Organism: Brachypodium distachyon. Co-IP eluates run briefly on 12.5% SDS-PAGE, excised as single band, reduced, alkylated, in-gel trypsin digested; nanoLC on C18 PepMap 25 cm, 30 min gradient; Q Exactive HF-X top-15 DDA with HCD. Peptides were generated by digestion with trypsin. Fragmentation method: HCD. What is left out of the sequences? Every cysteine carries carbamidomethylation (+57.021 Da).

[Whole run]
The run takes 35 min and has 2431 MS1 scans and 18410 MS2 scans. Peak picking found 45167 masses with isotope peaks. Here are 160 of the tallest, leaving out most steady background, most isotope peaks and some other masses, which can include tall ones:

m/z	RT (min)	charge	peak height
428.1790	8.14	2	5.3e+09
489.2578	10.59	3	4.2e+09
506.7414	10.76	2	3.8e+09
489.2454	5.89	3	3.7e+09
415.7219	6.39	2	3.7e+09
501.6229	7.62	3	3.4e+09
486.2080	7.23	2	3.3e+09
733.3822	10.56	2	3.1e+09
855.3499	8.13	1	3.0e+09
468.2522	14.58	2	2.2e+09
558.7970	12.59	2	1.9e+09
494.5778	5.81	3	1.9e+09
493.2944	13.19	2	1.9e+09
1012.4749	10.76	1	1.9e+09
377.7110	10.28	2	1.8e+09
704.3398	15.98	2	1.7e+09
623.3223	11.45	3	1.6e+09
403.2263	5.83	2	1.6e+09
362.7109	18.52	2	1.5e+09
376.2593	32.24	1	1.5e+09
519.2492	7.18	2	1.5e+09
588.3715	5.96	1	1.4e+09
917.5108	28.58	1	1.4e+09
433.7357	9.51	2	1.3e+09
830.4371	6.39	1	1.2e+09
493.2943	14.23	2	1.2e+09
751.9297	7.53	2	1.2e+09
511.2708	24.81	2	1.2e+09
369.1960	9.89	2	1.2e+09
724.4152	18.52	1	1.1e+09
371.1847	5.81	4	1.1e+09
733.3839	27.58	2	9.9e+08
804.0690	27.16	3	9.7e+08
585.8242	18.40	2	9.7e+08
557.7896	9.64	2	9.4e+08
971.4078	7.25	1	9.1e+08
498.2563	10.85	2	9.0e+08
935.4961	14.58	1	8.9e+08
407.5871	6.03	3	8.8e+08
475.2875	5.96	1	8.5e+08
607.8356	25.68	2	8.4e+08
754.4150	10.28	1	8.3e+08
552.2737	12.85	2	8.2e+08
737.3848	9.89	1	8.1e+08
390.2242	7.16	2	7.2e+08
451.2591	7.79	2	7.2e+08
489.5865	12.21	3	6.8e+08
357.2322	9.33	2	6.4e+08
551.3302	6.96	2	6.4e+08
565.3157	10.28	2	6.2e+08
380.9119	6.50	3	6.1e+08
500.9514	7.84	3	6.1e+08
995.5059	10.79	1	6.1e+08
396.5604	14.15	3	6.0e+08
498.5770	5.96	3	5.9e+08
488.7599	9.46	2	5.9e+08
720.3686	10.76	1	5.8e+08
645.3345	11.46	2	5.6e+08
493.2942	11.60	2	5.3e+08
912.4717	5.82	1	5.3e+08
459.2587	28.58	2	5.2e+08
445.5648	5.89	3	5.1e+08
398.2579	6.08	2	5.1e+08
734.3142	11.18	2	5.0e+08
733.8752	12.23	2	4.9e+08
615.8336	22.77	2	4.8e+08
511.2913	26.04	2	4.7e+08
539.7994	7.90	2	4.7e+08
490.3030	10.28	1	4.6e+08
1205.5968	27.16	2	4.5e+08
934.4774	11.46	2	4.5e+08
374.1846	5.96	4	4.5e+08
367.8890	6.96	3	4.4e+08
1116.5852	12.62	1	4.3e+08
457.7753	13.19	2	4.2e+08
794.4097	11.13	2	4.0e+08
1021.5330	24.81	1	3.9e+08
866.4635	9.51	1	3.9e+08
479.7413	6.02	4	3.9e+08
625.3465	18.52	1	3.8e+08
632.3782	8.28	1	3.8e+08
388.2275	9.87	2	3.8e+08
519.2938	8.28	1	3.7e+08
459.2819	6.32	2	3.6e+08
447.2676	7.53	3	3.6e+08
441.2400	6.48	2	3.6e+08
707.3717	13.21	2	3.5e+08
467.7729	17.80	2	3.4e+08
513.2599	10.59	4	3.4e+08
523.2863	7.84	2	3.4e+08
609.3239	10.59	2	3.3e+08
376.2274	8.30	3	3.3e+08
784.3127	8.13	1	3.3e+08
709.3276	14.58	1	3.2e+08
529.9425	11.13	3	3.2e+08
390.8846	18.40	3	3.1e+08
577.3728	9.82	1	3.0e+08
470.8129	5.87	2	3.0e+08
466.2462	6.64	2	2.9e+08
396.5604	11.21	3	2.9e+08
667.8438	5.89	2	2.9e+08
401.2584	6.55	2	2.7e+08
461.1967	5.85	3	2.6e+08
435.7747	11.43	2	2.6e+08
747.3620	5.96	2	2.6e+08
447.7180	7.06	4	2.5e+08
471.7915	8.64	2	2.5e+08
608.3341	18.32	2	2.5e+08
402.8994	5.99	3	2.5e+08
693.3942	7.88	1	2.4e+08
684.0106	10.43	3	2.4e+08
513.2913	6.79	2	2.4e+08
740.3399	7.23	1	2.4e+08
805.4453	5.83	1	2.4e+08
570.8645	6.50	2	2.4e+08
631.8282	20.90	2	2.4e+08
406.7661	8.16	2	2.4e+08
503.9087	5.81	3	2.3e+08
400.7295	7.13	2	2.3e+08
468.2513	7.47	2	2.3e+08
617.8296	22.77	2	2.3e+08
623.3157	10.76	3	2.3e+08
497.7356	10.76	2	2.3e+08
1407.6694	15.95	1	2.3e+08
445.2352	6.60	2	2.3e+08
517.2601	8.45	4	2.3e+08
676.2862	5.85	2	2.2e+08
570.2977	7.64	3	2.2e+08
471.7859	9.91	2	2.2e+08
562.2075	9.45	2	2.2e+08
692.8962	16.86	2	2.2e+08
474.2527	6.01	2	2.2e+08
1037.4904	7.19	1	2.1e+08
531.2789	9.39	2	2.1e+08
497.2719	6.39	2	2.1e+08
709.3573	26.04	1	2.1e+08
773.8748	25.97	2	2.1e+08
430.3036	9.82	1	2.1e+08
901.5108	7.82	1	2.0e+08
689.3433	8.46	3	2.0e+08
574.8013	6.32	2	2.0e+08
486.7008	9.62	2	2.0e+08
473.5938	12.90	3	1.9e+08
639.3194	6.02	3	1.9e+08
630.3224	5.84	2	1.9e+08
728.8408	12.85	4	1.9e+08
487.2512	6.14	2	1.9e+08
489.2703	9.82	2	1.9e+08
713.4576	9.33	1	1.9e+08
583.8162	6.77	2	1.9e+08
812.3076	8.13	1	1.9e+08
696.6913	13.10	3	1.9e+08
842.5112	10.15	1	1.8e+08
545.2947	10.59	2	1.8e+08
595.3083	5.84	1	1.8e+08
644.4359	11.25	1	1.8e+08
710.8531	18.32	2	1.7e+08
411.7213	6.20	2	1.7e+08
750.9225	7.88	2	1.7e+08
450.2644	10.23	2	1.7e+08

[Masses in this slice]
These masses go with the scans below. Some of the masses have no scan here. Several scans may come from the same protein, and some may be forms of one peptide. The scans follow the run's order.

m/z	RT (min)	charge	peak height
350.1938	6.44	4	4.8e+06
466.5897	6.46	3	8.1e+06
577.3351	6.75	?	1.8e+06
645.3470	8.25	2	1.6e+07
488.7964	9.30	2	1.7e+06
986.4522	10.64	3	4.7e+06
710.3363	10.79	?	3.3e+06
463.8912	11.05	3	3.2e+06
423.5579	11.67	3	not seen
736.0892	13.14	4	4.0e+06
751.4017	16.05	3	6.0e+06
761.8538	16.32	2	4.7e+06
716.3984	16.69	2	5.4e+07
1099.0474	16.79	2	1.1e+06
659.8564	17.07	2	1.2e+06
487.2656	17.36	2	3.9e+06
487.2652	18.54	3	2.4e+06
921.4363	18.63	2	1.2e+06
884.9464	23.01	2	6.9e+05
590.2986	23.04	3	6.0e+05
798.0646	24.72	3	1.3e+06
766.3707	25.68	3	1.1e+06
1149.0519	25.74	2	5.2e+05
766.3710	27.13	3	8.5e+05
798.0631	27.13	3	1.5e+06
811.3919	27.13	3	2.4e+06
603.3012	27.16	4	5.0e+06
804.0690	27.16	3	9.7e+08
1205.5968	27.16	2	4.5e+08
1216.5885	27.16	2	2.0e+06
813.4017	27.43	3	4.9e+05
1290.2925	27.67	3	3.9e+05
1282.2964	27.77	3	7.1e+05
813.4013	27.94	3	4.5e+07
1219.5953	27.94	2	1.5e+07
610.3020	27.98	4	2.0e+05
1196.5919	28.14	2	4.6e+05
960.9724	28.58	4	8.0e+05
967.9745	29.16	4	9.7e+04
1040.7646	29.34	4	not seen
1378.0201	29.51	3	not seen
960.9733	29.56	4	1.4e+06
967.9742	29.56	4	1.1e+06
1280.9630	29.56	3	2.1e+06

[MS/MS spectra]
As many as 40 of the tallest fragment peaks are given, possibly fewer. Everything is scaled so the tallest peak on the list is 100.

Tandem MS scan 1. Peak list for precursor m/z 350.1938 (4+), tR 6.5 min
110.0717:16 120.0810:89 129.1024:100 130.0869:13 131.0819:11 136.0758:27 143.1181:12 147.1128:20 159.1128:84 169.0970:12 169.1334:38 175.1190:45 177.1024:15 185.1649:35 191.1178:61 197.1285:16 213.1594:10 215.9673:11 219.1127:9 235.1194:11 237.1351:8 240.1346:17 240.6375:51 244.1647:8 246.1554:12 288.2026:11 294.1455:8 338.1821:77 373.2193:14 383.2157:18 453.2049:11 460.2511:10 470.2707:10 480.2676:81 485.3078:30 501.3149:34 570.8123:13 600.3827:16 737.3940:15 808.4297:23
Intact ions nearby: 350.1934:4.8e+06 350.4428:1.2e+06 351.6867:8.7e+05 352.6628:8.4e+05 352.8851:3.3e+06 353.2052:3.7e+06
Leading candidate: ASVGFKAGVKDYR (almost certain)
Assignments: 120.0810 is imm F, 131.0819 is a2, 136.0758 is imm Y, 175.1190 is y1, 240.1346 is b3-H2O, 338.1821 is y2, 453.2049 is y3, 460.2511 is y8-NH3^2+, 570.8123 is y10^2+, 737.3940 is y6, 808.4297 is y7

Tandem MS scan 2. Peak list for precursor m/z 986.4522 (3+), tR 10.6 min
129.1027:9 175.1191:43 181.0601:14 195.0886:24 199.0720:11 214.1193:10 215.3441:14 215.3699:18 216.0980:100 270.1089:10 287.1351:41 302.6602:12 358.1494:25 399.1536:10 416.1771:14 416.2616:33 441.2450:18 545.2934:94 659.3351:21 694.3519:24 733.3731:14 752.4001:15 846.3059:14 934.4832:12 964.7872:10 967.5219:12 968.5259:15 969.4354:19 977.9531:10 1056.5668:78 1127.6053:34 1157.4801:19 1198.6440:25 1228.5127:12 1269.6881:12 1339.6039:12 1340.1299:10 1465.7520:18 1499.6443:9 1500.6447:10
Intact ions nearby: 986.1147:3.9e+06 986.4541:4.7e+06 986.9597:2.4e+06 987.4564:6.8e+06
Leading candidate: SQAETGEIKGHYLN(+0.98)ATVGTCEEM(+15.99)MKR (about even) / SQAETGEIKGHYLNATVGTCEEM(+15.99)MKR with an M+1 precursor (less likely)
A deamidated peptide is hard to tell from a heavier isotope of the unmodified one.
Assignments for the leading candidate: 175.1191 is y1, 199.0720 is b2-NH3, 216.0980 is b2, 270.1089 is b3-NH3, 287.1351 is b3, 358.1494 is int. GHY, 399.1536 is b4-NH3, 416.1771 is b4, 1157.4801 is y9

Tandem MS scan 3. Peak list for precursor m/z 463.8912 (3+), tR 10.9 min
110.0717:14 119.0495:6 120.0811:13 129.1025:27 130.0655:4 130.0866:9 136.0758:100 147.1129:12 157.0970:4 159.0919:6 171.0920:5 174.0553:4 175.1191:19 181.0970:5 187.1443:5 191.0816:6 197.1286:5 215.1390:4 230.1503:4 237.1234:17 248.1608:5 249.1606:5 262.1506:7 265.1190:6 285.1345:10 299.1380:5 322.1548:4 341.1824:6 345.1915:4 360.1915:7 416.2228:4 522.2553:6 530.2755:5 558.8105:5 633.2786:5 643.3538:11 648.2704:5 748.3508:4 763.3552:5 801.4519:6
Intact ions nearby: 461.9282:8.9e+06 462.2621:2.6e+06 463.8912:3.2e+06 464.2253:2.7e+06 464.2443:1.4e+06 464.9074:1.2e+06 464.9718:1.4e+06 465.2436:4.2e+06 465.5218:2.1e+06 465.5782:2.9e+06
Leading candidate: LTYYTPEYE(-18.01)TK (more likely than not) / LTYYTPEYET(-18.01)K (less likely)
Too few site-determining ions to place the modification firmly.
Assignments for the leading candidate: 129.1025 is y1-H2O, 130.0866 is y1-NH3, 136.0758 is imm Y, 147.1129 is y1, 171.0920 is y3-H2O^2+, 187.1443 is a2, 197.1286 is b2-H2O, 215.1390 is b2, 230.1503 is y2-H2O, 237.1234 is int. TY-CO, 248.1608 is y2, 265.1190 is int. TY, 341.1824 is y3-H2O, 360.1915 is b3-H2O, 522.2553 is y4, 748.3508 is y6

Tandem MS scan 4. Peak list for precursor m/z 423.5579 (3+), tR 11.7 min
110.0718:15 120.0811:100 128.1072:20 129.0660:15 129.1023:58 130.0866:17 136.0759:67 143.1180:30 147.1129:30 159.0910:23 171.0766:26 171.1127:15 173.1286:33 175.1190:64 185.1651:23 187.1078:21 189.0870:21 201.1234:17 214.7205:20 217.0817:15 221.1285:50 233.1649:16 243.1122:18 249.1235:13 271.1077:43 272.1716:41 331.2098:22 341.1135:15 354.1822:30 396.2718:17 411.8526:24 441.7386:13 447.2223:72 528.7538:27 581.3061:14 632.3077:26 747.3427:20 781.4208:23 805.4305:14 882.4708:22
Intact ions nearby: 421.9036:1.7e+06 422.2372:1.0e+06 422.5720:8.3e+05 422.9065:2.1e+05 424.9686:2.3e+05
Leading candidate: TDGLTSLDRYK (highly likely)
Assignments: 129.1023 is y1-H2O, 130.0866 is y1-NH3, 136.0759 is imm Y, 147.1129 is y1, 189.0870 is a2, 217.0817 is b2, 441.7386 is y7^2+, 581.3061 is y4, 781.4208 is y6, 882.4708 is y7

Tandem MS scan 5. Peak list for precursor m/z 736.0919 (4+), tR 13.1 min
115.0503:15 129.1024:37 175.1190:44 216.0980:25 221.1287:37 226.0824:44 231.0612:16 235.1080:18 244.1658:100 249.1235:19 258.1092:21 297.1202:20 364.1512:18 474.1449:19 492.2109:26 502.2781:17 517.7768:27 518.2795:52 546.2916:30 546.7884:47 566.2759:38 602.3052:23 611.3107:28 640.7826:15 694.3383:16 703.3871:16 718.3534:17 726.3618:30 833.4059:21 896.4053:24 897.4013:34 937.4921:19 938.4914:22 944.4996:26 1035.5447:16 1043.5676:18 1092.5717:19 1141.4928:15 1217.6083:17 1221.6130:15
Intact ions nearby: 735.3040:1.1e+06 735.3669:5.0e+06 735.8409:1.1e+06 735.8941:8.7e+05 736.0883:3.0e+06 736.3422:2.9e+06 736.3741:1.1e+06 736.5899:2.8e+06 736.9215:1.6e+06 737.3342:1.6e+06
Leading candidate: SQAETGEIKGHYLN(+0.98)ATVGTCEEMMKR (about even) / SQAETGEIKGHYLNATVGTCEEMMKR with an M+1 precursor (less likely)
A deamidated peptide is hard to tell from a heavier isotope of the unmodified one.
Assignments for the leading candidate: 175.1190 is y1, 216.0980 is b2, 492.2109 is y7^2+, 694.3383 is y5

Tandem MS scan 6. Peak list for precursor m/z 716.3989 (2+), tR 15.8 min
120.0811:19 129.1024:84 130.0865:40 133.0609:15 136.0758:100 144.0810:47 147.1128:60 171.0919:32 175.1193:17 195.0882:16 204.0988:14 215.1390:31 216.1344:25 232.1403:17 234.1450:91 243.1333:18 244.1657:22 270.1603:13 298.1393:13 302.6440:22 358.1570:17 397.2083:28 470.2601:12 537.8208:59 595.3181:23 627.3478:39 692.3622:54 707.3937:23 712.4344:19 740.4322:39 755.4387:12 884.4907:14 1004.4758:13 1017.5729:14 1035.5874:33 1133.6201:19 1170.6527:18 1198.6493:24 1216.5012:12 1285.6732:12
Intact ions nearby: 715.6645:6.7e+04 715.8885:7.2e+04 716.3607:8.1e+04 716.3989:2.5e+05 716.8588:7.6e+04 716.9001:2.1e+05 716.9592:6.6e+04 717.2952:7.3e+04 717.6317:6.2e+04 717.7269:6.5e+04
Leading candidate: LEDLRIPPTYSK (almost certain)
Assignments: 129.1024 is y1-H2O, 130.0865 is y1-NH3, 136.0758 is imm Y, 147.1128 is y1, 215.1390 is a2, 216.1344 is y2-H2O, 234.1450 is y2, 243.1333 is b2, 358.1570 is b3, 397.2083 is y3, 537.8208 is y9^2+, 627.3478 is b5, 692.3622 is y6, 707.3937 is precursor-H2O^2+, 712.4344 is a6, 740.4322 is b6, 1017.5729 is b9-H2O, 1035.5874 is b9, 1170.6527 is a10, 1198.6493 is b10, 1285.6732 is b11

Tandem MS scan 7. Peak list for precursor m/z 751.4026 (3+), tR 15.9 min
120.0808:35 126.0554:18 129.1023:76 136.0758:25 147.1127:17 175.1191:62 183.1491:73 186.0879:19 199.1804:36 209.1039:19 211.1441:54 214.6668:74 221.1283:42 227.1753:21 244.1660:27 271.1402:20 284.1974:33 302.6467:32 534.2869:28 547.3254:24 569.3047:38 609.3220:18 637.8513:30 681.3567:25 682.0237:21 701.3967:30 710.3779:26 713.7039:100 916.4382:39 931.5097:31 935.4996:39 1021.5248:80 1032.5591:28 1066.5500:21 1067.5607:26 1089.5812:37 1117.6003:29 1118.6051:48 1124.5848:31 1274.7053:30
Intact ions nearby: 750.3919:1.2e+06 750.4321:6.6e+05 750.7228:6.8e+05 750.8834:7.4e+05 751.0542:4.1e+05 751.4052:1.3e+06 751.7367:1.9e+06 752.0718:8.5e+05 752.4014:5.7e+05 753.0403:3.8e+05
Leading candidate: IPPTYSKTFQGPPHGIQVER (highly likely)
Assignments: 120.0808 is imm F, 136.0758 is imm Y, 175.1191 is y1, 183.1491 is a2, 211.1441 is b2, 609.3220 is y11^2+, 681.3567 is y18^3+, 701.3967 is y6, 713.7039 is y19^3+, 935.4996 is y8, 1021.5248 is y18^2+, 1032.5591 is y9, 1089.5812 is y10

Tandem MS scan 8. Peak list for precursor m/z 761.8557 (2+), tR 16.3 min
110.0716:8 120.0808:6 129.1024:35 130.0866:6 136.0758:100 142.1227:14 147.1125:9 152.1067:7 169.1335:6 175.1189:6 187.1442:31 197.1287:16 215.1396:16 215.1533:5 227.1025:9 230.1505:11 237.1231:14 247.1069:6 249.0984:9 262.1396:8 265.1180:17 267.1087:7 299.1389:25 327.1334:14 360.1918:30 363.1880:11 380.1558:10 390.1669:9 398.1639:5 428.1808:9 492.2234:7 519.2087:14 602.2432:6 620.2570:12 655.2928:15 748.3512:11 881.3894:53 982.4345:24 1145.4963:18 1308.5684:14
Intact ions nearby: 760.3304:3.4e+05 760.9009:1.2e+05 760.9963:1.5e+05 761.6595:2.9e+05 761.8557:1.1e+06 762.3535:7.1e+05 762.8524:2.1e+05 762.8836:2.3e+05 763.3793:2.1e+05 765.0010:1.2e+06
Leading candidate: LTYYTPEYETKD (almost certain)
Assignments: 136.0758 is imm Y, 187.1442 is a2, 197.1287 is b2-H2O, 215.1396 is b2, 227.1025 is int. PE, 230.1505 is int. TK, 237.1231 is int. TY-CO, 247.1069 is int. TY-H2O, 262.1396 is y2, 265.1180 is int. TY, 299.1389 is int. YY-CO, 327.1334 is int. YY, 360.1918 is b3-H2O, 363.1880 is y3, 390.1669 is int. PEY, 428.1808 is int. TYY, 492.2234 is y4, 519.2087 is int. PEYE, 620.2570 is int. PEYET, 655.2928 is y5, 748.3512 is int. PEYETK, 881.3894 is y7, 982.4345 is y8, 1145.4963 is y9, 1308.5684 is y10

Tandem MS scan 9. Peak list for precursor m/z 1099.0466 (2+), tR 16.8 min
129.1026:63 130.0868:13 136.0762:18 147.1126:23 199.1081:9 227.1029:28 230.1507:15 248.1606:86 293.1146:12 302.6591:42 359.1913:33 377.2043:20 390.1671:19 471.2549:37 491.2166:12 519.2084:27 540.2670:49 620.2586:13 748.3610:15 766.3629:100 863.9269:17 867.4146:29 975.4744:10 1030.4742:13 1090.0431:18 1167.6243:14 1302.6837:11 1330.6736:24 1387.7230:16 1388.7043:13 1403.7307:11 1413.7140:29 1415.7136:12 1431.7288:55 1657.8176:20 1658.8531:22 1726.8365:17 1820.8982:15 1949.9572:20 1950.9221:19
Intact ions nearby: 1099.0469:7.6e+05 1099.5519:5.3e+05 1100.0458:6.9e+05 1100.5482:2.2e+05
Leading candidate: AGVKDYRLTYYTPEYETK (highly likely)
Assignments: 129.1026 is y1-H2O, 130.0868 is y1-NH3, 136.0762 is imm Y, 147.1126 is y1, 199.1081 is int. TP, 227.1029 is int. PE, 230.1507 is y2-H2O, 248.1606 is y2, 293.1146 is int. EY, 359.1913 is y3-H2O, 377.2043 is y3, 390.1671 is int. PEY, 471.2549 is b5, 491.2166 is int. YTPE, 519.2084 is int. PEYE, 540.2670 is y4, 620.2586 is int. PEYET, 748.3610 is y6-H2O, 766.3629 is y6, 863.9269 is y13^2+, 867.4146 is y7, 975.4744 is b16^2+, 1030.4742 is y8, 1090.0431 is precursor-H2O^2+, 1167.6243 is b10, 1302.6837 is a11, 1330.6736 is b11, 1403.7307 is a12, 1413.7140 is b12-H2O, 1431.7288 is b12, 1657.8176 is b14, 1726.8365 is y13, 1820.8982 is b15, 1949.9572 is b16

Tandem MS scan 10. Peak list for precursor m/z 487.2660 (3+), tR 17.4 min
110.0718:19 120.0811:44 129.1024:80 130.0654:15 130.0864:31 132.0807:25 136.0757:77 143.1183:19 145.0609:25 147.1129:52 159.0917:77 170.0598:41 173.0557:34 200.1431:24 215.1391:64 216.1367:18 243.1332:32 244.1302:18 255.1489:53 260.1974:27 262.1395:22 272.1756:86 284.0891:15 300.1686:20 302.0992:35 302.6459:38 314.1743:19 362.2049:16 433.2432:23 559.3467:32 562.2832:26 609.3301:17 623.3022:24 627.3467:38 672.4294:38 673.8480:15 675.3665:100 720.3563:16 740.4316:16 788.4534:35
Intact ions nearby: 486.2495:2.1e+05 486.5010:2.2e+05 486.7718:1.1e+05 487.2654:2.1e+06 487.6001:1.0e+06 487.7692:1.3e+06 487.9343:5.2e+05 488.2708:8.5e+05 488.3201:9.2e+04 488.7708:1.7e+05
Against scan 6, this peptide measures about 27.99 Da heavier. Shared peaks include that scan's b2, b5, b6 and y1. Moved by the same mass: that scan's y2 to 262.1395, y6 to 720.3563.
Leading candidate: LEDLRIPPTYS(+27.99)K (highly likely)
Assignments: 129.1024 is y1-H2O, 130.0864 is y1-NH3, 136.0757 is imm Y, 147.1129 is y1, 215.1391 is a2, 243.1332 is b2, 244.1302 is y2-H2O, 262.1395 is y2, 314.1743 is b5^2+, 362.2049 is b6-NH3^2+, 609.3301 is y10^2+, 623.3022 is y5, 627.3467 is b5, 673.8480 is y11^2+, 720.3563 is y6, 740.4316 is b6

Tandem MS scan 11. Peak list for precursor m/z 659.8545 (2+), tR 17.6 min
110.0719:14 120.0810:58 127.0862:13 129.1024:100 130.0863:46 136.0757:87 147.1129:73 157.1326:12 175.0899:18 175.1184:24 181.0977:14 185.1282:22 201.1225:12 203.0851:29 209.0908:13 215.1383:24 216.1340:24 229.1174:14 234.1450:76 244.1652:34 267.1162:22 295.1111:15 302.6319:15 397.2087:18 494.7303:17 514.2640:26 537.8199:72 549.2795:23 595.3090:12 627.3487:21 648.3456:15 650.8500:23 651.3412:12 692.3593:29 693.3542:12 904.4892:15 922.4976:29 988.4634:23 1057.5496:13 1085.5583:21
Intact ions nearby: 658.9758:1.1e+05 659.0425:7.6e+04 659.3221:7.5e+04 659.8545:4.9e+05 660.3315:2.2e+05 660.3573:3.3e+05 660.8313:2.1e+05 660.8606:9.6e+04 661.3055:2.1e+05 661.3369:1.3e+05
Against scan 6, the neutral mass is about 113.09 Da lighter. Recurring here: that scan's y1, y2, y3, y6 and y9^2+. Moved by the same mass: that scan's b5 to 514.2640 (b4 here), b6 to 627.3487 (b5 here), b9 to 922.4976 (b8 here), b10 to 1085.5583 (b9 here).
Leading candidate: EDLRIPPTYSK (almost certain)
Assignments: 129.1024 is y1-H2O, 130.0863 is y1-NH3, 136.0757 is imm Y, 147.1129 is y1, 201.1225 is int. DL-CO, 216.1340 is y2-H2O, 229.1174 is int. DL, 234.1450 is y2, 397.2087 is y3, 514.2640 is b4, 537.8199 is y9^2+, 595.3090 is y5, 627.3487 is b5, 650.8500 is precursor-H2O^2+, 651.3412 is precursor-NH3^2+, 692.3593 is y6, 904.4892 is b8-H2O, 922.4976 is b8, 1085.5583 is b9

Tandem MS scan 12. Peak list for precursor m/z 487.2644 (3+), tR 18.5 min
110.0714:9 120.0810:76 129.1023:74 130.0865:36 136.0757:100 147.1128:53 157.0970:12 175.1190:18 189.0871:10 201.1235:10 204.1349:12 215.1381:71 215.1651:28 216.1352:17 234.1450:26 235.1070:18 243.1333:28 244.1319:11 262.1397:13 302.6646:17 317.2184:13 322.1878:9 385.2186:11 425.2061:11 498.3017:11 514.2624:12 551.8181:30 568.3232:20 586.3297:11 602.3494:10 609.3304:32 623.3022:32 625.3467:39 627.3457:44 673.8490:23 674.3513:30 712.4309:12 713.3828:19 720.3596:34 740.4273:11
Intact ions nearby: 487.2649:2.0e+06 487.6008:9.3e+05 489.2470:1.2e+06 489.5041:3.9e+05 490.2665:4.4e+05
The same precursor as scan 10. Recurring here: that scan's b5, b6, y1, y2, y5, y6, y10^2+ and y11^2+.
Leading candidate: LEDLRIPPTYS(+27.99)K (more likely than not) / LEDLRIPPT(+27.99)YSK (less likely)
Too few site-determining ions to place the modification firmly.
Assignments for the leading candidate: 129.1023 is y1-H2O, 130.0865 is y1-NH3, 136.0757 is imm Y, 147.1128 is y1, 215.1381 is a2, 243.1333 is b2, 244.1319 is y2-H2O, 262.1397 is y2, 385.2186 is int. DLR, 425.2061 is y3, 498.3017 is int. DLRI, 514.2624 is int. EDLR, 551.8181 is y9^2+, 609.3304 is y10^2+, 623.3022 is y5, 627.3457 is b5, 673.8490 is y11^2+, 674.3513 is y11^2+ isotope, 712.4309 is a6, 720.3596 is y6, 740.4273 is b6

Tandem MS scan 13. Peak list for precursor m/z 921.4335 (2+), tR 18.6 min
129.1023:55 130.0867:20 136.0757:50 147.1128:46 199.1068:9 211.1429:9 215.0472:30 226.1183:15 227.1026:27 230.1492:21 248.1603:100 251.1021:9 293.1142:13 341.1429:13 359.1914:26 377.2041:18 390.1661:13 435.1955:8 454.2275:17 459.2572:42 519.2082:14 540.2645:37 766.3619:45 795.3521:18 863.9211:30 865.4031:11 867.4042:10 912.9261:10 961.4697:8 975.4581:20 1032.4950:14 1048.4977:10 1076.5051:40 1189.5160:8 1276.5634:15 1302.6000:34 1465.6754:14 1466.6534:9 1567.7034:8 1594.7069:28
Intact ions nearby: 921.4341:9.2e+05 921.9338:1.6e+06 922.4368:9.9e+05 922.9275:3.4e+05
Compared with scan 9, this peptide measures about 355.23 Da lighter. The peaks in common include that scan's y1, y2, y3, y4, y6, y7 and y13^2+. Shifted by that mass: that scan's b11 to 975.4581 (b7 here), b12 to 1076.5051 (b8 here), b14 to 1302.6000 (b10 here), b15 to 1465.6754 (b11 here), b16 to 1594.7069 (b12 here).
Leading candidate: DYRLTYYTPEYETK (almost certain)
Assignments: 129.1023 is y1-H2O, 130.0867 is y1-NH3, 136.0757 is imm Y, 147.1128 is y1, 199.1068 is int. TP, 227.1026 is int. PE, 230.1492 is y2-H2O, 248.1603 is y2, 251.1021 is a2, 293.1142 is int. EY, 359.1914 is y3-H2O, 377.2041 is y3, 390.1661 is int. PEY, 435.1955 is b3, 519.2082 is int. PEYE, 540.2645 is y4, 766.3619 is y6, 863.9211 is y13^2+, 867.4042 is y7, 912.9261 is precursor-NH3^2+, 975.4581 is b7, 1076.5051 is b8, 1276.5634 is y10-H2O, 1302.6000 is b10, 1465.6754 is b11, 1594.7069 is b12

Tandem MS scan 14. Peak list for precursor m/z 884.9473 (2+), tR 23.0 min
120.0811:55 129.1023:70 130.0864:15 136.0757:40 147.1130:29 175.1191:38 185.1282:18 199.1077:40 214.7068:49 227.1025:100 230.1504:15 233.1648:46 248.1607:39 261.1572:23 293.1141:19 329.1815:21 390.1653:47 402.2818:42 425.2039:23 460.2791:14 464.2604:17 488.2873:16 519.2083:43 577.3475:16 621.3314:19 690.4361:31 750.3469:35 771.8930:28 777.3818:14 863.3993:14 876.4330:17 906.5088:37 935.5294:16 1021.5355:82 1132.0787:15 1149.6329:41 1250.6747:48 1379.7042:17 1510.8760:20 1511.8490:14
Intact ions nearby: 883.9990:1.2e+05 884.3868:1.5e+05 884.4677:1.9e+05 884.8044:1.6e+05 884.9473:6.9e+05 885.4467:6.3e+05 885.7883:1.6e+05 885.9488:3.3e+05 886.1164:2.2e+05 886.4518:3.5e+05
Leading candidate: PEYETKDTDILAAFR (almost certain)
Assignments: 120.0811 is imm F, 136.0757 is imm Y, 175.1191 is y1, 185.1282 is int. LA, 199.1077 is a2, 227.1025 is b2, 230.1504 is int. TK, 293.1141 is int. EY, 390.1653 is b3, 464.2604 is y4, 519.2083 is b4, 577.3475 is y5, 690.4361 is y6, 771.8930 is y13^2+, 876.4330 is precursor-NH3^2+, 906.5088 is y8, 1021.5355 is y9, 1149.6329 is y10, 1250.6747 is y11, 1379.7042 is y12

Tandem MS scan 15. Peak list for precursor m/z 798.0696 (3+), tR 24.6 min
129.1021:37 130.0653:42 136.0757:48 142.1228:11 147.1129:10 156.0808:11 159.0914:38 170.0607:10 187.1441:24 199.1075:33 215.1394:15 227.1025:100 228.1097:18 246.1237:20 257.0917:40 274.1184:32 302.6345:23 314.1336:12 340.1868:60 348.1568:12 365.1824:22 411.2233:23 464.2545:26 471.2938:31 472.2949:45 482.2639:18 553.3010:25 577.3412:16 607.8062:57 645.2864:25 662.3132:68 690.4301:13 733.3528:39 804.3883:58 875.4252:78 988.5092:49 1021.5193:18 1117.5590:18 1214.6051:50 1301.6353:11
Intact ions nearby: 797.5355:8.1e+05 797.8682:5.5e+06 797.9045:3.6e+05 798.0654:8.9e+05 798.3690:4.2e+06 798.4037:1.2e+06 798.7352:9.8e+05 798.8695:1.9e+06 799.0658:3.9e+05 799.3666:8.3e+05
Leading candidate: LTYYT(-18.01)PEYETKDTDILAAFR (less likely) / LTYYTPEYET(-18.01)KDTDILAAFR (less likely) / LTYYTPE(-18.01)YETKDTDILAAFR (less likely) / LTYYTPEYE(-18.01)TKDTDILAAFR (less likely)
Too few site-determining ions to place the modification firmly.
Assignments for the leading candidate: 136.0757 is imm Y, 187.1441 is a2, 215.1394 is b2, 464.2545 is y4, 577.3412 is y5, 690.4301 is y6, 1021.5193 is y9

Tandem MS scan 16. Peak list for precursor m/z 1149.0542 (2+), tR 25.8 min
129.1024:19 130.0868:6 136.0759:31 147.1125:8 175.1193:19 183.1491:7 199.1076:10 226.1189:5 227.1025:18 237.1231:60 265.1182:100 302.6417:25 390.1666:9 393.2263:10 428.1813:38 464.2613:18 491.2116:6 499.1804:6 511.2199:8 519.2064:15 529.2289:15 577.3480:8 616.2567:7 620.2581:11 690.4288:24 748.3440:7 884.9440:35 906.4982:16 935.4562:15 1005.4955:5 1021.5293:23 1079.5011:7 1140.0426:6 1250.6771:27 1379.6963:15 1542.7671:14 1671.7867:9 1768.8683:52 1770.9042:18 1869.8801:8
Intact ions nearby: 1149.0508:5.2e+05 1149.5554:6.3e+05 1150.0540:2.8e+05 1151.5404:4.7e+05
Against scan 14, the neutral mass is about 528.21 Da heavier. Shared peaks include scan 14's y1, y4, y5, y6, y8, y9, y11 and y12.
Leading candidate: TYYTPEYETKDTDILAAFR (almost certain)
Assignments: 136.0759 is imm Y, 175.1193 is y1, 199.1076 is int. TP, 227.1025 is int. PE, 237.1231 is a2, 265.1182 is b2, 390.1666 is int. PEY, 393.2263 is y3, 428.1813 is b3, 464.2613 is y4, 491.2116 is int. YTPE, 511.2199 is b4-H2O, 519.2064 is int. PEYE, 529.2289 is b4, 577.3480 is y5, 620.2581 is int. PEYET, 690.4288 is y6, 884.9440 is y15^2+, 906.4982 is y8, 935.4562 is y16^2+, 1021.5293 is y9, 1140.0426 is precursor-H2O^2+, 1250.6771 is y11, 1379.6963 is y12, 1542.7671 is y13, 1768.8683 is y15

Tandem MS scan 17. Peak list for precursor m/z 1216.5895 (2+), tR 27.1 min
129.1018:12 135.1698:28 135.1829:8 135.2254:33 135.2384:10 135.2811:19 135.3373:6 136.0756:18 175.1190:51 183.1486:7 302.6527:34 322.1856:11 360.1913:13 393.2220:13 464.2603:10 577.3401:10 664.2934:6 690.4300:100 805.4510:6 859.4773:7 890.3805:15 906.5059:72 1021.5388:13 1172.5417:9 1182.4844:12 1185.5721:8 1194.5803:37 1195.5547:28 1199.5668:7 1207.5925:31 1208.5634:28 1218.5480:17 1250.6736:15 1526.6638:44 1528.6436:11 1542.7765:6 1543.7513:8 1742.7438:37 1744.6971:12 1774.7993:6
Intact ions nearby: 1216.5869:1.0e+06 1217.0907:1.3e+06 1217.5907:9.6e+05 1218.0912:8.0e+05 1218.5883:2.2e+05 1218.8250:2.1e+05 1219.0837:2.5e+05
Compared with scan 16, this peptide measures about 135.07 Da heavier. Recurring here: scan 16's y3, y4, y5, y6, y8, y9, y11 and y13.
Leading candidate: LTYYTPEYETKDTDILAAFR with a sodium ion in place of a proton (+21.982 Da) (unlocalised) (highly likely)
Assignments: 136.0756 is imm Y, 175.1190 is y1, 322.1856 is y2, 360.1913 is b3-H2O, 393.2220 is y3, 464.2603 is y4, 577.3401 is y5, 690.4300 is y6, 805.4510 is y7, 890.3805 is b7, 906.5059 is y8, 1021.5388 is y9, 1182.4844 is b9, 1207.5925 is precursor-H2O^2+, 1250.6736 is y11, 1526.6638 is b12, 1542.7765 is y13, 1742.7438 is b14

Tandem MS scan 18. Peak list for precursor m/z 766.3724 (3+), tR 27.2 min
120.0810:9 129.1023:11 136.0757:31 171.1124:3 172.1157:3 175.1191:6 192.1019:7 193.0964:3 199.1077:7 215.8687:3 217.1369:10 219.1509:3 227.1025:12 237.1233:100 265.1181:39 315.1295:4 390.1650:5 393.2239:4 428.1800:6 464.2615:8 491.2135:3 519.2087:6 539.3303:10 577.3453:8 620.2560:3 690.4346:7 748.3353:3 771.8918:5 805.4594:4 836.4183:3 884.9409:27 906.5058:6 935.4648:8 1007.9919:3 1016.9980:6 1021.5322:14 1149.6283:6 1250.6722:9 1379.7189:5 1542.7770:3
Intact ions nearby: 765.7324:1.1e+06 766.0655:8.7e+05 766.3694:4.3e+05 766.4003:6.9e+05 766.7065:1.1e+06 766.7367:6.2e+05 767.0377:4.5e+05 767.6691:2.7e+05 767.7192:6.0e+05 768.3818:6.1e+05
The same neutral mass as scan 16, at another charge. Recurring here: that scan's y6, y8, y9, y11, y12, y13, y15^2+ and y16^2+.
Leading candidate: TYYTPEYETKDTDILAAFR (almost certain)
Assignments: 120.0810 is imm F, 136.0757 is imm Y, 171.1124 is int. TP-CO, 175.1191 is y1, 199.1077 is int. TP, 227.1025 is int. PE, 237.1233 is a2, 265.1181 is b2, 390.1650 is int. PEY, 393.2239 is y3, 428.1800 is b3, 464.2615 is y4, 491.2135 is int. YTPE, 519.2087 is int. PEYE, 577.3453 is y5, 620.2560 is int. PEYET, 690.4346 is y6, 771.8918 is y13^2+, 805.4594 is y7, 836.4183 is y14^2+, 884.9409 is y15^2+, 906.5058 is y8, 935.4648 is y16^2+, 1007.9919 is y17-H2O^2+, 1016.9980 is y17^2+, 1021.5322 is y9, 1149.6283 is y10, 1250.6722 is y11, 1379.7189 is y12, 1542.7770 is y13

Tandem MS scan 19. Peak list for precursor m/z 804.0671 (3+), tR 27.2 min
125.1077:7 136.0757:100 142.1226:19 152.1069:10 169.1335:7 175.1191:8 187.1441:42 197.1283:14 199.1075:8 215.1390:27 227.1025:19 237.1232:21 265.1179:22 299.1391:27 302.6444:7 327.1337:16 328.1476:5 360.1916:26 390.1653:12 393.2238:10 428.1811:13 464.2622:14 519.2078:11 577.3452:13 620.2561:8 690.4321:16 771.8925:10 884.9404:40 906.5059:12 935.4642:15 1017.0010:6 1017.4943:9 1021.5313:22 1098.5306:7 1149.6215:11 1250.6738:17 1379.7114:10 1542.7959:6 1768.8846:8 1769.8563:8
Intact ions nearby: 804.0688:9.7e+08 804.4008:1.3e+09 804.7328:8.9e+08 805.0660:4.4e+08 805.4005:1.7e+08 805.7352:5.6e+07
Compared with scan 17, this peptide measures about 21.98 Da lighter. The peaks in common include scan 17's y1, y3, y4, y5, y6, y8, y9 and y11.
Leading candidate: LTYYTPEYETKDTDILAAFR (almost certain)
Assignments: 136.0757 is imm Y, 175.1191 is y1, 187.1441 is a2, 197.1283 is b2-H2O, 199.1075 is int. TP, 215.1390 is b2, 227.1025 is int. PE, 237.1232 is int. TY-CO, 265.1179 is int. TY, 299.1391 is int. YY-CO, 327.1337 is int. YY, 328.1476 is int. TPE, 360.1916 is b3-H2O, 390.1653 is int. PEY, 393.2238 is y3, 428.1811 is int. TYY, 464.2622 is y4, 519.2078 is int. PEYE, 577.3452 is y5, 620.2561 is int. PEYET, 690.4321 is y6, 771.8925 is y13^2+, 884.9404 is y15^2+, 906.5059 is y8, 935.4642 is y16^2+, 1017.0010 is y17^2+, 1017.4943 is y17^2+ isotope, 1021.5313 is y9, 1098.5306 is y18^2+, 1149.6215 is y10, 1250.6738 is y11, 1379.7114 is y12, 1768.8846 is y15

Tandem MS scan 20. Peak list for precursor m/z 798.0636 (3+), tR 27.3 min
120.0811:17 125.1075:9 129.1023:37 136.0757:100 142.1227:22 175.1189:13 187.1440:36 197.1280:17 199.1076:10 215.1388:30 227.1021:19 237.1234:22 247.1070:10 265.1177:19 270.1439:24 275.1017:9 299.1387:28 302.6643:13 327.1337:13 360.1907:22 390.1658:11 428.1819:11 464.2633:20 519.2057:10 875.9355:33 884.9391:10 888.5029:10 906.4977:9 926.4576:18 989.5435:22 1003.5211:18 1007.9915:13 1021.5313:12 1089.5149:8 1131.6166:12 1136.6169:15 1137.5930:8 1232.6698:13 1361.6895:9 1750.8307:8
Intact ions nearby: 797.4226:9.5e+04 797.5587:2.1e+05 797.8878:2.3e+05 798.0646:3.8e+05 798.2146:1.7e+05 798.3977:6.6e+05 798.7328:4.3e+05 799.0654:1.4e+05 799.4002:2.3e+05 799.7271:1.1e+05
Leading candidate: no peptide assigned

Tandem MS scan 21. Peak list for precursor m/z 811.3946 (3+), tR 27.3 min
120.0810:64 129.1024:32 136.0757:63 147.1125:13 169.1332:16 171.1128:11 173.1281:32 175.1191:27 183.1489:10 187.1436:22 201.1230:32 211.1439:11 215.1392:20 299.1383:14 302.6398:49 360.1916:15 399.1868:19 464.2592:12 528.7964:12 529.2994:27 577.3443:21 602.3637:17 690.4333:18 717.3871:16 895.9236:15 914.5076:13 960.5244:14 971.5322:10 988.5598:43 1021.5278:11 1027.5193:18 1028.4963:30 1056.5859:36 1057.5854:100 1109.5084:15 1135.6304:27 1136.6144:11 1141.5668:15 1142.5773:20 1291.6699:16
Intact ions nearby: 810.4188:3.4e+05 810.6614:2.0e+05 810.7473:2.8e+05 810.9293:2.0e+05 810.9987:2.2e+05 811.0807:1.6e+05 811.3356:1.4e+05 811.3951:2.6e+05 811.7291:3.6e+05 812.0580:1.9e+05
Leading candidate: LTYYTPEYETKDTDILAAFR and a sodium ion in place of a proton (+21.982 Da), position not fixed by the fragments (about even)
Assignments: 120.0810 is imm F, 136.0757 is imm Y, 175.1191 is y1, 187.1436 is a2, 215.1392 is b2, 360.1916 is b3-H2O, 464.2592 is y4, 577.3443 is y5, 690.4333 is y6, 895.9236 is y15^2+, 1021.5278 is y9, 1109.5084 is y18^2+

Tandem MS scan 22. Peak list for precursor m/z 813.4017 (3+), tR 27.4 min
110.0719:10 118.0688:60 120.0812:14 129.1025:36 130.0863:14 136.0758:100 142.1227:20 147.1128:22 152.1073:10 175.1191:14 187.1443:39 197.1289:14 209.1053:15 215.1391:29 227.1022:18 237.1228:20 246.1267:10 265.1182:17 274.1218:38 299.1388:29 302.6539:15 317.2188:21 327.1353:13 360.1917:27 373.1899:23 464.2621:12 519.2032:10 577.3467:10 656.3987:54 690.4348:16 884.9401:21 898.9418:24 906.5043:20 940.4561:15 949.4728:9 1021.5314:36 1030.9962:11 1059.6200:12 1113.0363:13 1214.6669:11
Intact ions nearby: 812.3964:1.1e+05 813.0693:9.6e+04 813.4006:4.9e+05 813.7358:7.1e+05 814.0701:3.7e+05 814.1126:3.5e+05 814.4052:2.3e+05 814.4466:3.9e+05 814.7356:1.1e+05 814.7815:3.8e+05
Leading candidate: LTYYT(+27.99)PEYETKDTDILAAFR (about even) / LTYYTPEYET(+27.99)KDTDILAAFR (about even)
Too few site-determining ions to place the modification firmly.
Assignments for the leading candidate: 120.0812 is imm F, 136.0758 is imm Y, 175.1191 is y1, 187.1443 is a2, 197.1289 is b2-H2O, 215.1391 is b2, 227.1022 is int. T(+27.99)P, 237.1228 is int. TY-CO, 265.1182 is int. TY, 299.1388 is int. YY-CO, 327.1353 is int. YY, 360.1917 is b3-H2O, 464.2621 is y4, 577.3467 is y5, 690.4348 is y6, 884.9401 is y15^2+, 906.5043 is y8, 940.4561 is y16-H2O^2+, 1021.5314 is y9, 1030.9962 is y17^2+

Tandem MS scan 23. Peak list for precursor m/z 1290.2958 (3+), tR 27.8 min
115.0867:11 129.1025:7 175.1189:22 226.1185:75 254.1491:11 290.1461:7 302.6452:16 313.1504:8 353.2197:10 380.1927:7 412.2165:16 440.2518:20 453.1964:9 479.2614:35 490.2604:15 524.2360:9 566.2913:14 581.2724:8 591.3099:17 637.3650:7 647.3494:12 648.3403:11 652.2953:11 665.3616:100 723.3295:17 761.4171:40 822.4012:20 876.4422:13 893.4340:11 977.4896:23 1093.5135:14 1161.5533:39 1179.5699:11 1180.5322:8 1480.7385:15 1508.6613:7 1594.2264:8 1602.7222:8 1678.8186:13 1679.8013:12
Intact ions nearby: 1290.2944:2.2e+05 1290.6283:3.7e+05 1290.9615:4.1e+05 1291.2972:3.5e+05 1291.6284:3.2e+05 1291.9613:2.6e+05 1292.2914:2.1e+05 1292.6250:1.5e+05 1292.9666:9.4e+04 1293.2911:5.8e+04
Leading candidate: VSPQPGVPPEEAGAAVAAESSTGTWTT(+27.99)VWTDGLTSLDR (less likely) / VSPQPGVPPEEAGAAVAAESSTGTWT(+27.99)TVWTDGLTSLDR (less likely)
Too few site-determining ions to place the modification firmly.
Assignments for the leading candidate: 175.1189 is y1, 226.1185 is int. PQ, 254.1491 is int. PGV, 290.1461 is y2, 313.1504 is int. SPQ, 380.1927 is int. PQPG, 412.2165 is b4, 453.1964 is int. PPEE, 479.2614 is int. PQPGV, 490.2604 is y4, 524.2360 is int. PPEEA, 566.2913 is b6, 591.3099 is y5, 637.3650 is a7, 647.3494 is b7-H2O, 648.3403 is b7-NH3, 665.3616 is b7, 761.4171 is y7, 876.4422 is y8, 977.4896 is y9, 1594.2264 is y31-NH3^2+, 1678.8186 is y14

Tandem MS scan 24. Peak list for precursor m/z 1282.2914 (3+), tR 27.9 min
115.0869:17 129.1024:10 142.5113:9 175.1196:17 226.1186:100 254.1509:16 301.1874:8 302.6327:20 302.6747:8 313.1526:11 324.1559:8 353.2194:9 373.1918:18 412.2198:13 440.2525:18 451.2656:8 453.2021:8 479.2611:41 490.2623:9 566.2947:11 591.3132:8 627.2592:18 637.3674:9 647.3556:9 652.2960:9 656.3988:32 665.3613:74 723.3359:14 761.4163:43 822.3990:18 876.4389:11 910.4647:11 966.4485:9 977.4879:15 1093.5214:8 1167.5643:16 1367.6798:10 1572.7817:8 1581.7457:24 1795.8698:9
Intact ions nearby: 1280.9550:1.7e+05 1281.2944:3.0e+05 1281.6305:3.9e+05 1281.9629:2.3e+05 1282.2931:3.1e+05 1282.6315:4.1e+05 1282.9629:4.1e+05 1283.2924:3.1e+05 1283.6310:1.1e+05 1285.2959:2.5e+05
Leading candidate: VSPQPGVPPEEAGAAVAAESSTGTWTTVW(+3.99)TDGLTSLDR (about even)
Assignments: 175.1196 is y1, 254.1509 is int. PGV, 313.1526 is int. SPQ, 324.1559 is int. PPE, 412.2198 is b4, 479.2611 is int. PQPGV, 490.2623 is y4, 566.2947 is b6, 591.3132 is y5, 637.3674 is a7, 647.3556 is b7-H2O, 665.3613 is b7, 761.4163 is y7, 876.4389 is y8, 977.4879 is y9, 1167.5643 is y10, 1367.6798 is y12, 1581.7457 is y31-H2O^2+

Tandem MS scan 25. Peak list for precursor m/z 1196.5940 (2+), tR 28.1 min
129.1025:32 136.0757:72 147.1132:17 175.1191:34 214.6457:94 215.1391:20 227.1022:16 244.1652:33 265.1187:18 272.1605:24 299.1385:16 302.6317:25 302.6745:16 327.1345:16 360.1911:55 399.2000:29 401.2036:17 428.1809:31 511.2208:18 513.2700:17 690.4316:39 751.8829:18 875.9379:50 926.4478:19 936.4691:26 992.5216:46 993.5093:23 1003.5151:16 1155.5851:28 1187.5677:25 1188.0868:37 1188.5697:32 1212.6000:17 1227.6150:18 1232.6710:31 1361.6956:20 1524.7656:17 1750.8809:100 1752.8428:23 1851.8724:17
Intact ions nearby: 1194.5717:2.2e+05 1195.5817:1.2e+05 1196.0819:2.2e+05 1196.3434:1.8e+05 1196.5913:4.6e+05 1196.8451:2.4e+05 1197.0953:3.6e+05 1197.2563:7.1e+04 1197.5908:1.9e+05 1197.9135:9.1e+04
Leading candidate: LTYYTPEYETKDTD(-18.01)ILAAFR (less likely) / LTYYTPEYETKD(-18.01)TDILAAFR (less likely) / LTYYTPEYETKDT(-18.01)DILAAFR (less likely)
Too few site-determining ions to place the modification firmly.
Assignments for the leading candidate: 136.0757 is imm Y, 175.1191 is y1, 215.1391 is b2, 227.1022 is int. PE, 265.1187 is int. TY, 299.1385 is int. YY-CO, 327.1345 is int. YY, 360.1911 is b3-H2O, 428.1809 is int. TYY, 690.4316 is y6, 875.9379 is y15^2+, 926.4478 is y16^2+, 1003.5151 is y9, 1187.5677 is precursor-H2O^2+, 1188.0868 is precursor-NH3^2+, 1232.6710 is y11, 1361.6956 is y12, 1524.7656 is y13, 1750.8809 is y15

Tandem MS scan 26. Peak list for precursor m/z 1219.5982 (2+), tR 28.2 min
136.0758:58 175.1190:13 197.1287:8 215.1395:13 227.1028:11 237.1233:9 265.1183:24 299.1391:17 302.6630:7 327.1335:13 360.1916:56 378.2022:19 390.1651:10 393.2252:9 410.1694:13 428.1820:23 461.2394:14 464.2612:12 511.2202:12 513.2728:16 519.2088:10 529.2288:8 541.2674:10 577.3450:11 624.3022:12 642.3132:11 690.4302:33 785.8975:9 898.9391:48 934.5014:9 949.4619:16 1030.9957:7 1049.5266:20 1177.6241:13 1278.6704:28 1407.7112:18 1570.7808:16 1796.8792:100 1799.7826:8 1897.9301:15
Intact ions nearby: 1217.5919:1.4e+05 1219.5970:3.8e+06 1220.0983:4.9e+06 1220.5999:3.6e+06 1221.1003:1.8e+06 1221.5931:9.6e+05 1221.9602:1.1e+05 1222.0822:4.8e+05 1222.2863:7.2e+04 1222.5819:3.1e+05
Against scan 19, this peptide measures about 28.00 Da heavier. The peaks in common include that scan's b2, y1, y3, y4, y5 and y6. Moved by the same mass: that scan's y8 to 934.5014, y9 to 1049.5266, y10 to 1177.6241, y11 to 1278.6704, y12 to 1407.7112.
Leading candidate: LTYYTPEYETKDT(+27.99)DILAAFR (highly likely)
Assignments: 136.0758 is imm Y, 175.1190 is y1, 197.1287 is b2-H2O, 215.1395 is b2, 227.1028 is int. PE, 237.1233 is int. TY-CO, 265.1183 is int. TY, 299.1391 is int. YY-CO, 327.1335 is int. YY, 360.1916 is b3-H2O, 378.2022 is b3, 390.1651 is int. PEY, 393.2252 is y3, 410.1694 is int. TYY-H2O, 428.1820 is int. TYY, 464.2612 is y4, 513.2728 is a4, 519.2088 is int. PEYE, 529.2288 is int. TYYT, 541.2674 is b4, 577.3450 is y5, 624.3022 is b5-H2O, 642.3132 is b5, 690.4302 is y6, 785.8975 is y13^2+, 898.9391 is y15^2+, 934.5014 is y8, 949.4619 is y16^2+, 1030.9957 is y17^2+, 1049.5266 is y9, 1177.6241 is y10, 1278.6704 is y11, 1407.7112 is y12, 1570.7808 is y13, 1796.8792 is y15, 1897.9301 is y16

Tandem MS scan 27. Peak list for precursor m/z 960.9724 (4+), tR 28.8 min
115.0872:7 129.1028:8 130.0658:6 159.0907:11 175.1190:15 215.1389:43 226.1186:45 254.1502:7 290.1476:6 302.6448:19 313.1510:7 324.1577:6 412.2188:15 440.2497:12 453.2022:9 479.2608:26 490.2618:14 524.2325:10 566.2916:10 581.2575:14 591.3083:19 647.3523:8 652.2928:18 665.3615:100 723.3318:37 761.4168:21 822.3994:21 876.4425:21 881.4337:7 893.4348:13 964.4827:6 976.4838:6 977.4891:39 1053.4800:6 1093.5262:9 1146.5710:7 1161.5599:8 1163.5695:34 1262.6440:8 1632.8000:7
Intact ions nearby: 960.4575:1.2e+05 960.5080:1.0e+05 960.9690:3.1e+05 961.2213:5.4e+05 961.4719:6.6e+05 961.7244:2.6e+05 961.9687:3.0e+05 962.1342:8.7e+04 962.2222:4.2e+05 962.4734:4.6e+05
Leading candidate: VSPQPGVPPEEAGAAVAAESSTGTWTTVWTDGLTSLDR (highly likely)
Assignments: 159.0907 is imm W, 175.1190 is y1, 215.1389 is int. LT, 226.1186 is int. PQ, 254.1502 is int. PGV, 290.1476 is y2, 313.1510 is int. SPQ, 324.1577 is int. PPE, 412.2188 is b4, 479.2608 is int. PQPGV, 490.2618 is y4, 524.2325 is int. PPEEA, 566.2916 is b6, 581.2575 is int. PPEEAG, 591.3083 is y5, 647.3523 is b7-H2O, 665.3615 is b7, 761.4168 is y7, 876.4425 is y8, 977.4891 is y9, 1163.5695 is y10, 1262.6440 is y11, 1632.8000 is y14-H2O

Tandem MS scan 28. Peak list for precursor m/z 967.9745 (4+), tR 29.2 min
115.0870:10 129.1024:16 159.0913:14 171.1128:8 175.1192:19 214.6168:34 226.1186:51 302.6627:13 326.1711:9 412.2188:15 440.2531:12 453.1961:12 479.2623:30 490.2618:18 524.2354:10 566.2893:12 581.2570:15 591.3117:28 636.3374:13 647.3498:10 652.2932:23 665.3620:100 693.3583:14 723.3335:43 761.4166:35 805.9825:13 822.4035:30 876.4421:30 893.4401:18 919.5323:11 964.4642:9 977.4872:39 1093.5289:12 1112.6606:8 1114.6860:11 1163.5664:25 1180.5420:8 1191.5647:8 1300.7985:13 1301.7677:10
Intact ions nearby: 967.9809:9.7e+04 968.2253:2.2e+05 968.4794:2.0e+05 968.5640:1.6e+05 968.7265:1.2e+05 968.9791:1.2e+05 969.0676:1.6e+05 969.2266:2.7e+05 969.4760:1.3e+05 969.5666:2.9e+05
Leading candidate: no confident match

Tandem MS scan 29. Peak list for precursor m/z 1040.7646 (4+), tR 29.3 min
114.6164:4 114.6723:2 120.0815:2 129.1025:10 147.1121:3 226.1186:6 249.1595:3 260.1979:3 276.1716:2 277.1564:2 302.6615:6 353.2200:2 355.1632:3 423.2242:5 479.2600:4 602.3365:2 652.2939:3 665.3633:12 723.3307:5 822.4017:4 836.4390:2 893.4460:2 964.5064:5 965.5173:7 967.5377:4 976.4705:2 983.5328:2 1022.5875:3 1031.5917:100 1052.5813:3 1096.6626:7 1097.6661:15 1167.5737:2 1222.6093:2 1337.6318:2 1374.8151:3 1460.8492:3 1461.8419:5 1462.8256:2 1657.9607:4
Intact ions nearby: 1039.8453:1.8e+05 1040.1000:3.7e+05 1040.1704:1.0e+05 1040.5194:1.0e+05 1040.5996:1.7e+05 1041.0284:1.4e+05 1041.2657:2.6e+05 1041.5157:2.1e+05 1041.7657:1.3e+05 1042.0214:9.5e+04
Leading candidate: unknown

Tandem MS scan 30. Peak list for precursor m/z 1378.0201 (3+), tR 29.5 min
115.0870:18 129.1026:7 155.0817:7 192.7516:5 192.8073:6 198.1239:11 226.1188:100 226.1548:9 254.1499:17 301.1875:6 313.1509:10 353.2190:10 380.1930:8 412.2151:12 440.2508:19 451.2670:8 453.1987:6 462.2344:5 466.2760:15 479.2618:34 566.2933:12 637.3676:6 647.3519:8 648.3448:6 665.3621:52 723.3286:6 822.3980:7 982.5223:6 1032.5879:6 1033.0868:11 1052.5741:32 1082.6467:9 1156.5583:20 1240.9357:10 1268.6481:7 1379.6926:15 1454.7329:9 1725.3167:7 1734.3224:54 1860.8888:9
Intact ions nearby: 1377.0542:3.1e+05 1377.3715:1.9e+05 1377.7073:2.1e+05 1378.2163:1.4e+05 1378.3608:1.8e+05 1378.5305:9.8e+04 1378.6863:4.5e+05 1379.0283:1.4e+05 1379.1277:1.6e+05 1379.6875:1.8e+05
Against scan 27, the neutral mass is about 291.18 Da heavier. Shared peaks include scan 27's b4, b6 and b7. Shifted by that mass: scan 27's y7 to 1052.5741 (y9 here), y9 to 1268.6481 (y11 here), y10 to 1454.7329 (y12 here).
Leading candidate: VSPQPGVPPEEAGAAVAAESSTGTWTTVWTDGLTSLDRYK (about even)
Assignments: 129.1026 is y1-H2O, 254.1499 is int. PGV, 313.1509 is int. SPQ, 380.1930 is int. PQPG, 412.2151 is b4, 453.1987 is int. PPEE, 466.2760 is y3, 479.2618 is int. PQPGV, 566.2933 is b6, 637.3676 is a7, 647.3519 is b7-H2O, 648.3448 is b7-NH3, 665.3621 is b7, 1052.5741 is y9, 1268.6481 is y11, 1454.7329 is y12, 1725.3167 is y33-H2O^2+, 1734.3224 is y33^2+, 1860.8888 is y36^2+

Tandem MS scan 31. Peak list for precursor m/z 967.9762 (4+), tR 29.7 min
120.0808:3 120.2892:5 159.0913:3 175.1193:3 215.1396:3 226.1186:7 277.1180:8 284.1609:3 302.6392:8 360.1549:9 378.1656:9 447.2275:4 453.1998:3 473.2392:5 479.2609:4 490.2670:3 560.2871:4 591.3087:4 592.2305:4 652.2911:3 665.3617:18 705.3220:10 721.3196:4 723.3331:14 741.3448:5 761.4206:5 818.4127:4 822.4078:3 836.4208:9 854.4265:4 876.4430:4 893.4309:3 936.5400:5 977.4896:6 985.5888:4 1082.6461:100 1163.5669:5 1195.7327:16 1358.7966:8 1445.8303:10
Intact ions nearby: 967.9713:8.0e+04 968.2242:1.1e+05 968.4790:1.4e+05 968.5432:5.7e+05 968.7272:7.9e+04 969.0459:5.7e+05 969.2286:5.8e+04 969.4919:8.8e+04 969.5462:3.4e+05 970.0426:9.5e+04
Leading candidate: VSPQPGVPPEEAGAAVAAES(+27.99)STGTWTTVWTDGLTSLDR (less likely) / VSPQPGVPPEEAGAAVAAESS(+27.99)TGTWTTVWTDGLTSLDR (less likely) / VSPQPGVPPEEAGAAVAAESSTGTWTT(+27.99)VWTDGLTSLDR (less likely) / VSPQPGVPPEEAGAAVAAESSTGTWT(+27.99)TVWTDGLTSLDR (less likely)
Too few site-determining ions to place the modification firmly.
Assignments for the leading candidate: 159.0913 is imm W, 175.1193 is y1, 284.1609 is b3, 473.2392 is y4-NH3, 490.2670 is y4, 591.3087 is y5, 665.3617 is b7, 761.4206 is y7, 876.4430 is y8, 977.4896 is y9, 1163.5669 is y10

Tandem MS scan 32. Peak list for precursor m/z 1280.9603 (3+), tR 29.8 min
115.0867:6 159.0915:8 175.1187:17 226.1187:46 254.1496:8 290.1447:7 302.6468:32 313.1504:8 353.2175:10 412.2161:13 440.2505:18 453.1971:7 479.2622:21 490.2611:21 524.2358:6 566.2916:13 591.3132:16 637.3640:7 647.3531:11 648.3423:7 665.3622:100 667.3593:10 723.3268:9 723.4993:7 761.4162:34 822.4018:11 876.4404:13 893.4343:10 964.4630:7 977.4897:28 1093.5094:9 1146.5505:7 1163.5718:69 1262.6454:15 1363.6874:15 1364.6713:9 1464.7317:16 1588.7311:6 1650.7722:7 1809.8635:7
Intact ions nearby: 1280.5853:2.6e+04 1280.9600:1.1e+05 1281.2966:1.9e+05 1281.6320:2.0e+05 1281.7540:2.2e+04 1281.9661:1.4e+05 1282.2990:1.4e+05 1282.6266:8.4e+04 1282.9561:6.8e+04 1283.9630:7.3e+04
Same neutral mass as scan 27, in a different charge state. Shared peaks include that scan's y2, y4, y5, y7, y8, y9, y10 and y11.
Leading candidate: VSPQPGVPPEEAGAAVAAESSTGTWTTVWTDGLTSLDR (highly likely)
Assignments: 159.0915 is imm W, 175.1187 is y1, 226.1187 is int. PQ, 254.1496 is int. PGV, 290.1447 is y2, 313.1504 is int. SPQ, 412.2161 is b4, 453.1971 is int. PPEE, 479.2622 is int. PQPGV, 490.2611 is y4, 524.2358 is int. PPEEA, 566.2916 is b6, 591.3132 is y5, 637.3640 is a7, 647.3531 is b7-H2O, 648.3423 is b7-NH3, 665.3622 is b7, 761.4162 is y7, 876.4404 is y8, 977.4897 is y9, 1146.5505 is y10-NH3, 1163.5718 is y10, 1262.6454 is y11, 1363.6874 is y12, 1464.7317 is y13, 1588.7311 is y31^2+

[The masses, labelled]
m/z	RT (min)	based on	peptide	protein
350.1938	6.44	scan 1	ASVGFKAGVKDYR	rbcL
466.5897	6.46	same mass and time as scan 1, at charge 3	ASVGFKAGVKDYR	rbcL
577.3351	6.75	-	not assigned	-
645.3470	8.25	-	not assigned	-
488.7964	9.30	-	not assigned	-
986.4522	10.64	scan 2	SQAETGEIKGHYLN(+0.98)ATVGTCEEM(+15.99)MKR (only a guess)	a variant or close relative of rbcL, if the peptide is right
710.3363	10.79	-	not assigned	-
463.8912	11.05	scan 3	LTYYTPEYE(-18.01)TK (site uncertain)	rbcL
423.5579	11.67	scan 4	TDGLTSLDRYK	rbcL
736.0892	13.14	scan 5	SQAETGEIKGHYLN(+0.98)ATVGTCEEMMKR (uncertain)	a variant or close relative of rbcL, if the peptide is right
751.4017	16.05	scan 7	IPPTYSKTFQGPPHGIQVER	rbcL
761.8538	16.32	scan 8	LTYYTPEYETKD	rbcL
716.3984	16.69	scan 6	LEDLRIPPTYSK	rbcL
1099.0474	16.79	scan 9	AGVKDYRLTYYTPEYETK	rbcL
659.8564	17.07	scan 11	EDLRIPPTYSK	rbcL
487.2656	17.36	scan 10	LEDLRIPPTYS(+27.99)K	rbcL
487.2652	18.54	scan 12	LEDLRIPPTYS(+27.99)K (site uncertain)	rbcL
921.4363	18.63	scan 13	DYRLTYYTPEYETK	rbcL
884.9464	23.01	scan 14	PEYETKDTDILAAFR	rbcL
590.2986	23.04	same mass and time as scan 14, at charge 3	PEYETKDTDILAAFR	rbcL
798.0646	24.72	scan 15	LTYYT(-18.01)PEYETKDTDILAAFR (only a guess)	rbcL, if the peptide is right
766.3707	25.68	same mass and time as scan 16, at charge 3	TYYTPEYETKDTDILAAFR	rbcL
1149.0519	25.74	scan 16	TYYTPEYETKDTDILAAFR	rbcL
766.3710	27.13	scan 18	TYYTPEYETKDTDILAAFR	rbcL
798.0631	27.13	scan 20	not assigned	-
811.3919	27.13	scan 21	LTYYTPEYETKDTDILAAFR + a sodium ion in place of a proton (+21.982 Da) (site open) (only a guess)	rbcL, if the peptide is right
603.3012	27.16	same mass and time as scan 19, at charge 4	LTYYTPEYETKDTDILAAFR	rbcL
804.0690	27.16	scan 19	LTYYTPEYETKDTDILAAFR	rbcL
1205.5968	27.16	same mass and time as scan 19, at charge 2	LTYYTPEYETKDTDILAAFR	rbcL
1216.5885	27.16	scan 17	LTYYTPEYETKDTDILAAFR with a sodium ion in place of a proton (+21.982 Da); the site is not settled	rbcL
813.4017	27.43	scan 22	LTYYT(+27.99)PEYETKDTDILAAFR (site uncertain)	rbcL
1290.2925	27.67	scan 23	VSPQPGVPPEEAGAAVAAESSTGTWTT(+27.99)VWTDGLTSLDR (only a guess)	rbcL, if the peptide is right
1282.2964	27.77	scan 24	VSPQPGVPPEEAGAAVAAESSTGTWTTVW(+3.99)TDGLTSLDR (only a guess)	rbcL, if the peptide is right
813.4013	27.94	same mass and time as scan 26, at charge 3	LTYYTPEYETKDT(+27.99)DILAAFR	rbcL
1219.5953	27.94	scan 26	LTYYTPEYETKDT(+27.99)DILAAFR	rbcL
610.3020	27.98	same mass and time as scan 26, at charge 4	LTYYTPEYETKDT(+27.99)DILAAFR	rbcL
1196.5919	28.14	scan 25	LTYYTPEYETKDTD(-18.01)ILAAFR (only a guess)	rbcL, if the peptide is right
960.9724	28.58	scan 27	VSPQPGVPPEEAGAAVAAESSTGTWTTVWTDGLTSLDR	rbcL
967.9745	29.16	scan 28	not assigned	-
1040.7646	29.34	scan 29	not assigned	-
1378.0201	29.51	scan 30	VSPQPGVPPEEAGAAVAAESSTGTWTTVWTDGLTSLDRYK (uncertain)	rbcL, if the peptide is right
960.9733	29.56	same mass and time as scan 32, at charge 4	VSPQPGVPPEEAGAAVAAESSTGTWTTVWTDGLTSLDR	rbcL
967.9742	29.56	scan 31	VSPQPGVPPEEAGAAVAAES(+27.99)STGTWTTVWTDGLTSLDR (only a guess)	rbcL, if the peptide is right
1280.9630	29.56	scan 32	VSPQPGVPPEEAGAAVAAESSTGTWTTVWTDGLTSLDR	rbcL

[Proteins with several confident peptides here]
- Scans 1, 3, 4, 6, 7, 8, 9, 10, 11, 12, 13, 14, 16, 17, 18, 19, 22, 26, 27 and 32: 13 peptides of Ribulose bisphosphate carboxylase large chain (rbcL, B3TN59). These scans cover residues 9-81 and 135-159 of its 476 residues. Scans 2, 5, 15, 21, 23, 24, 25, 30 and 31 may belong here too.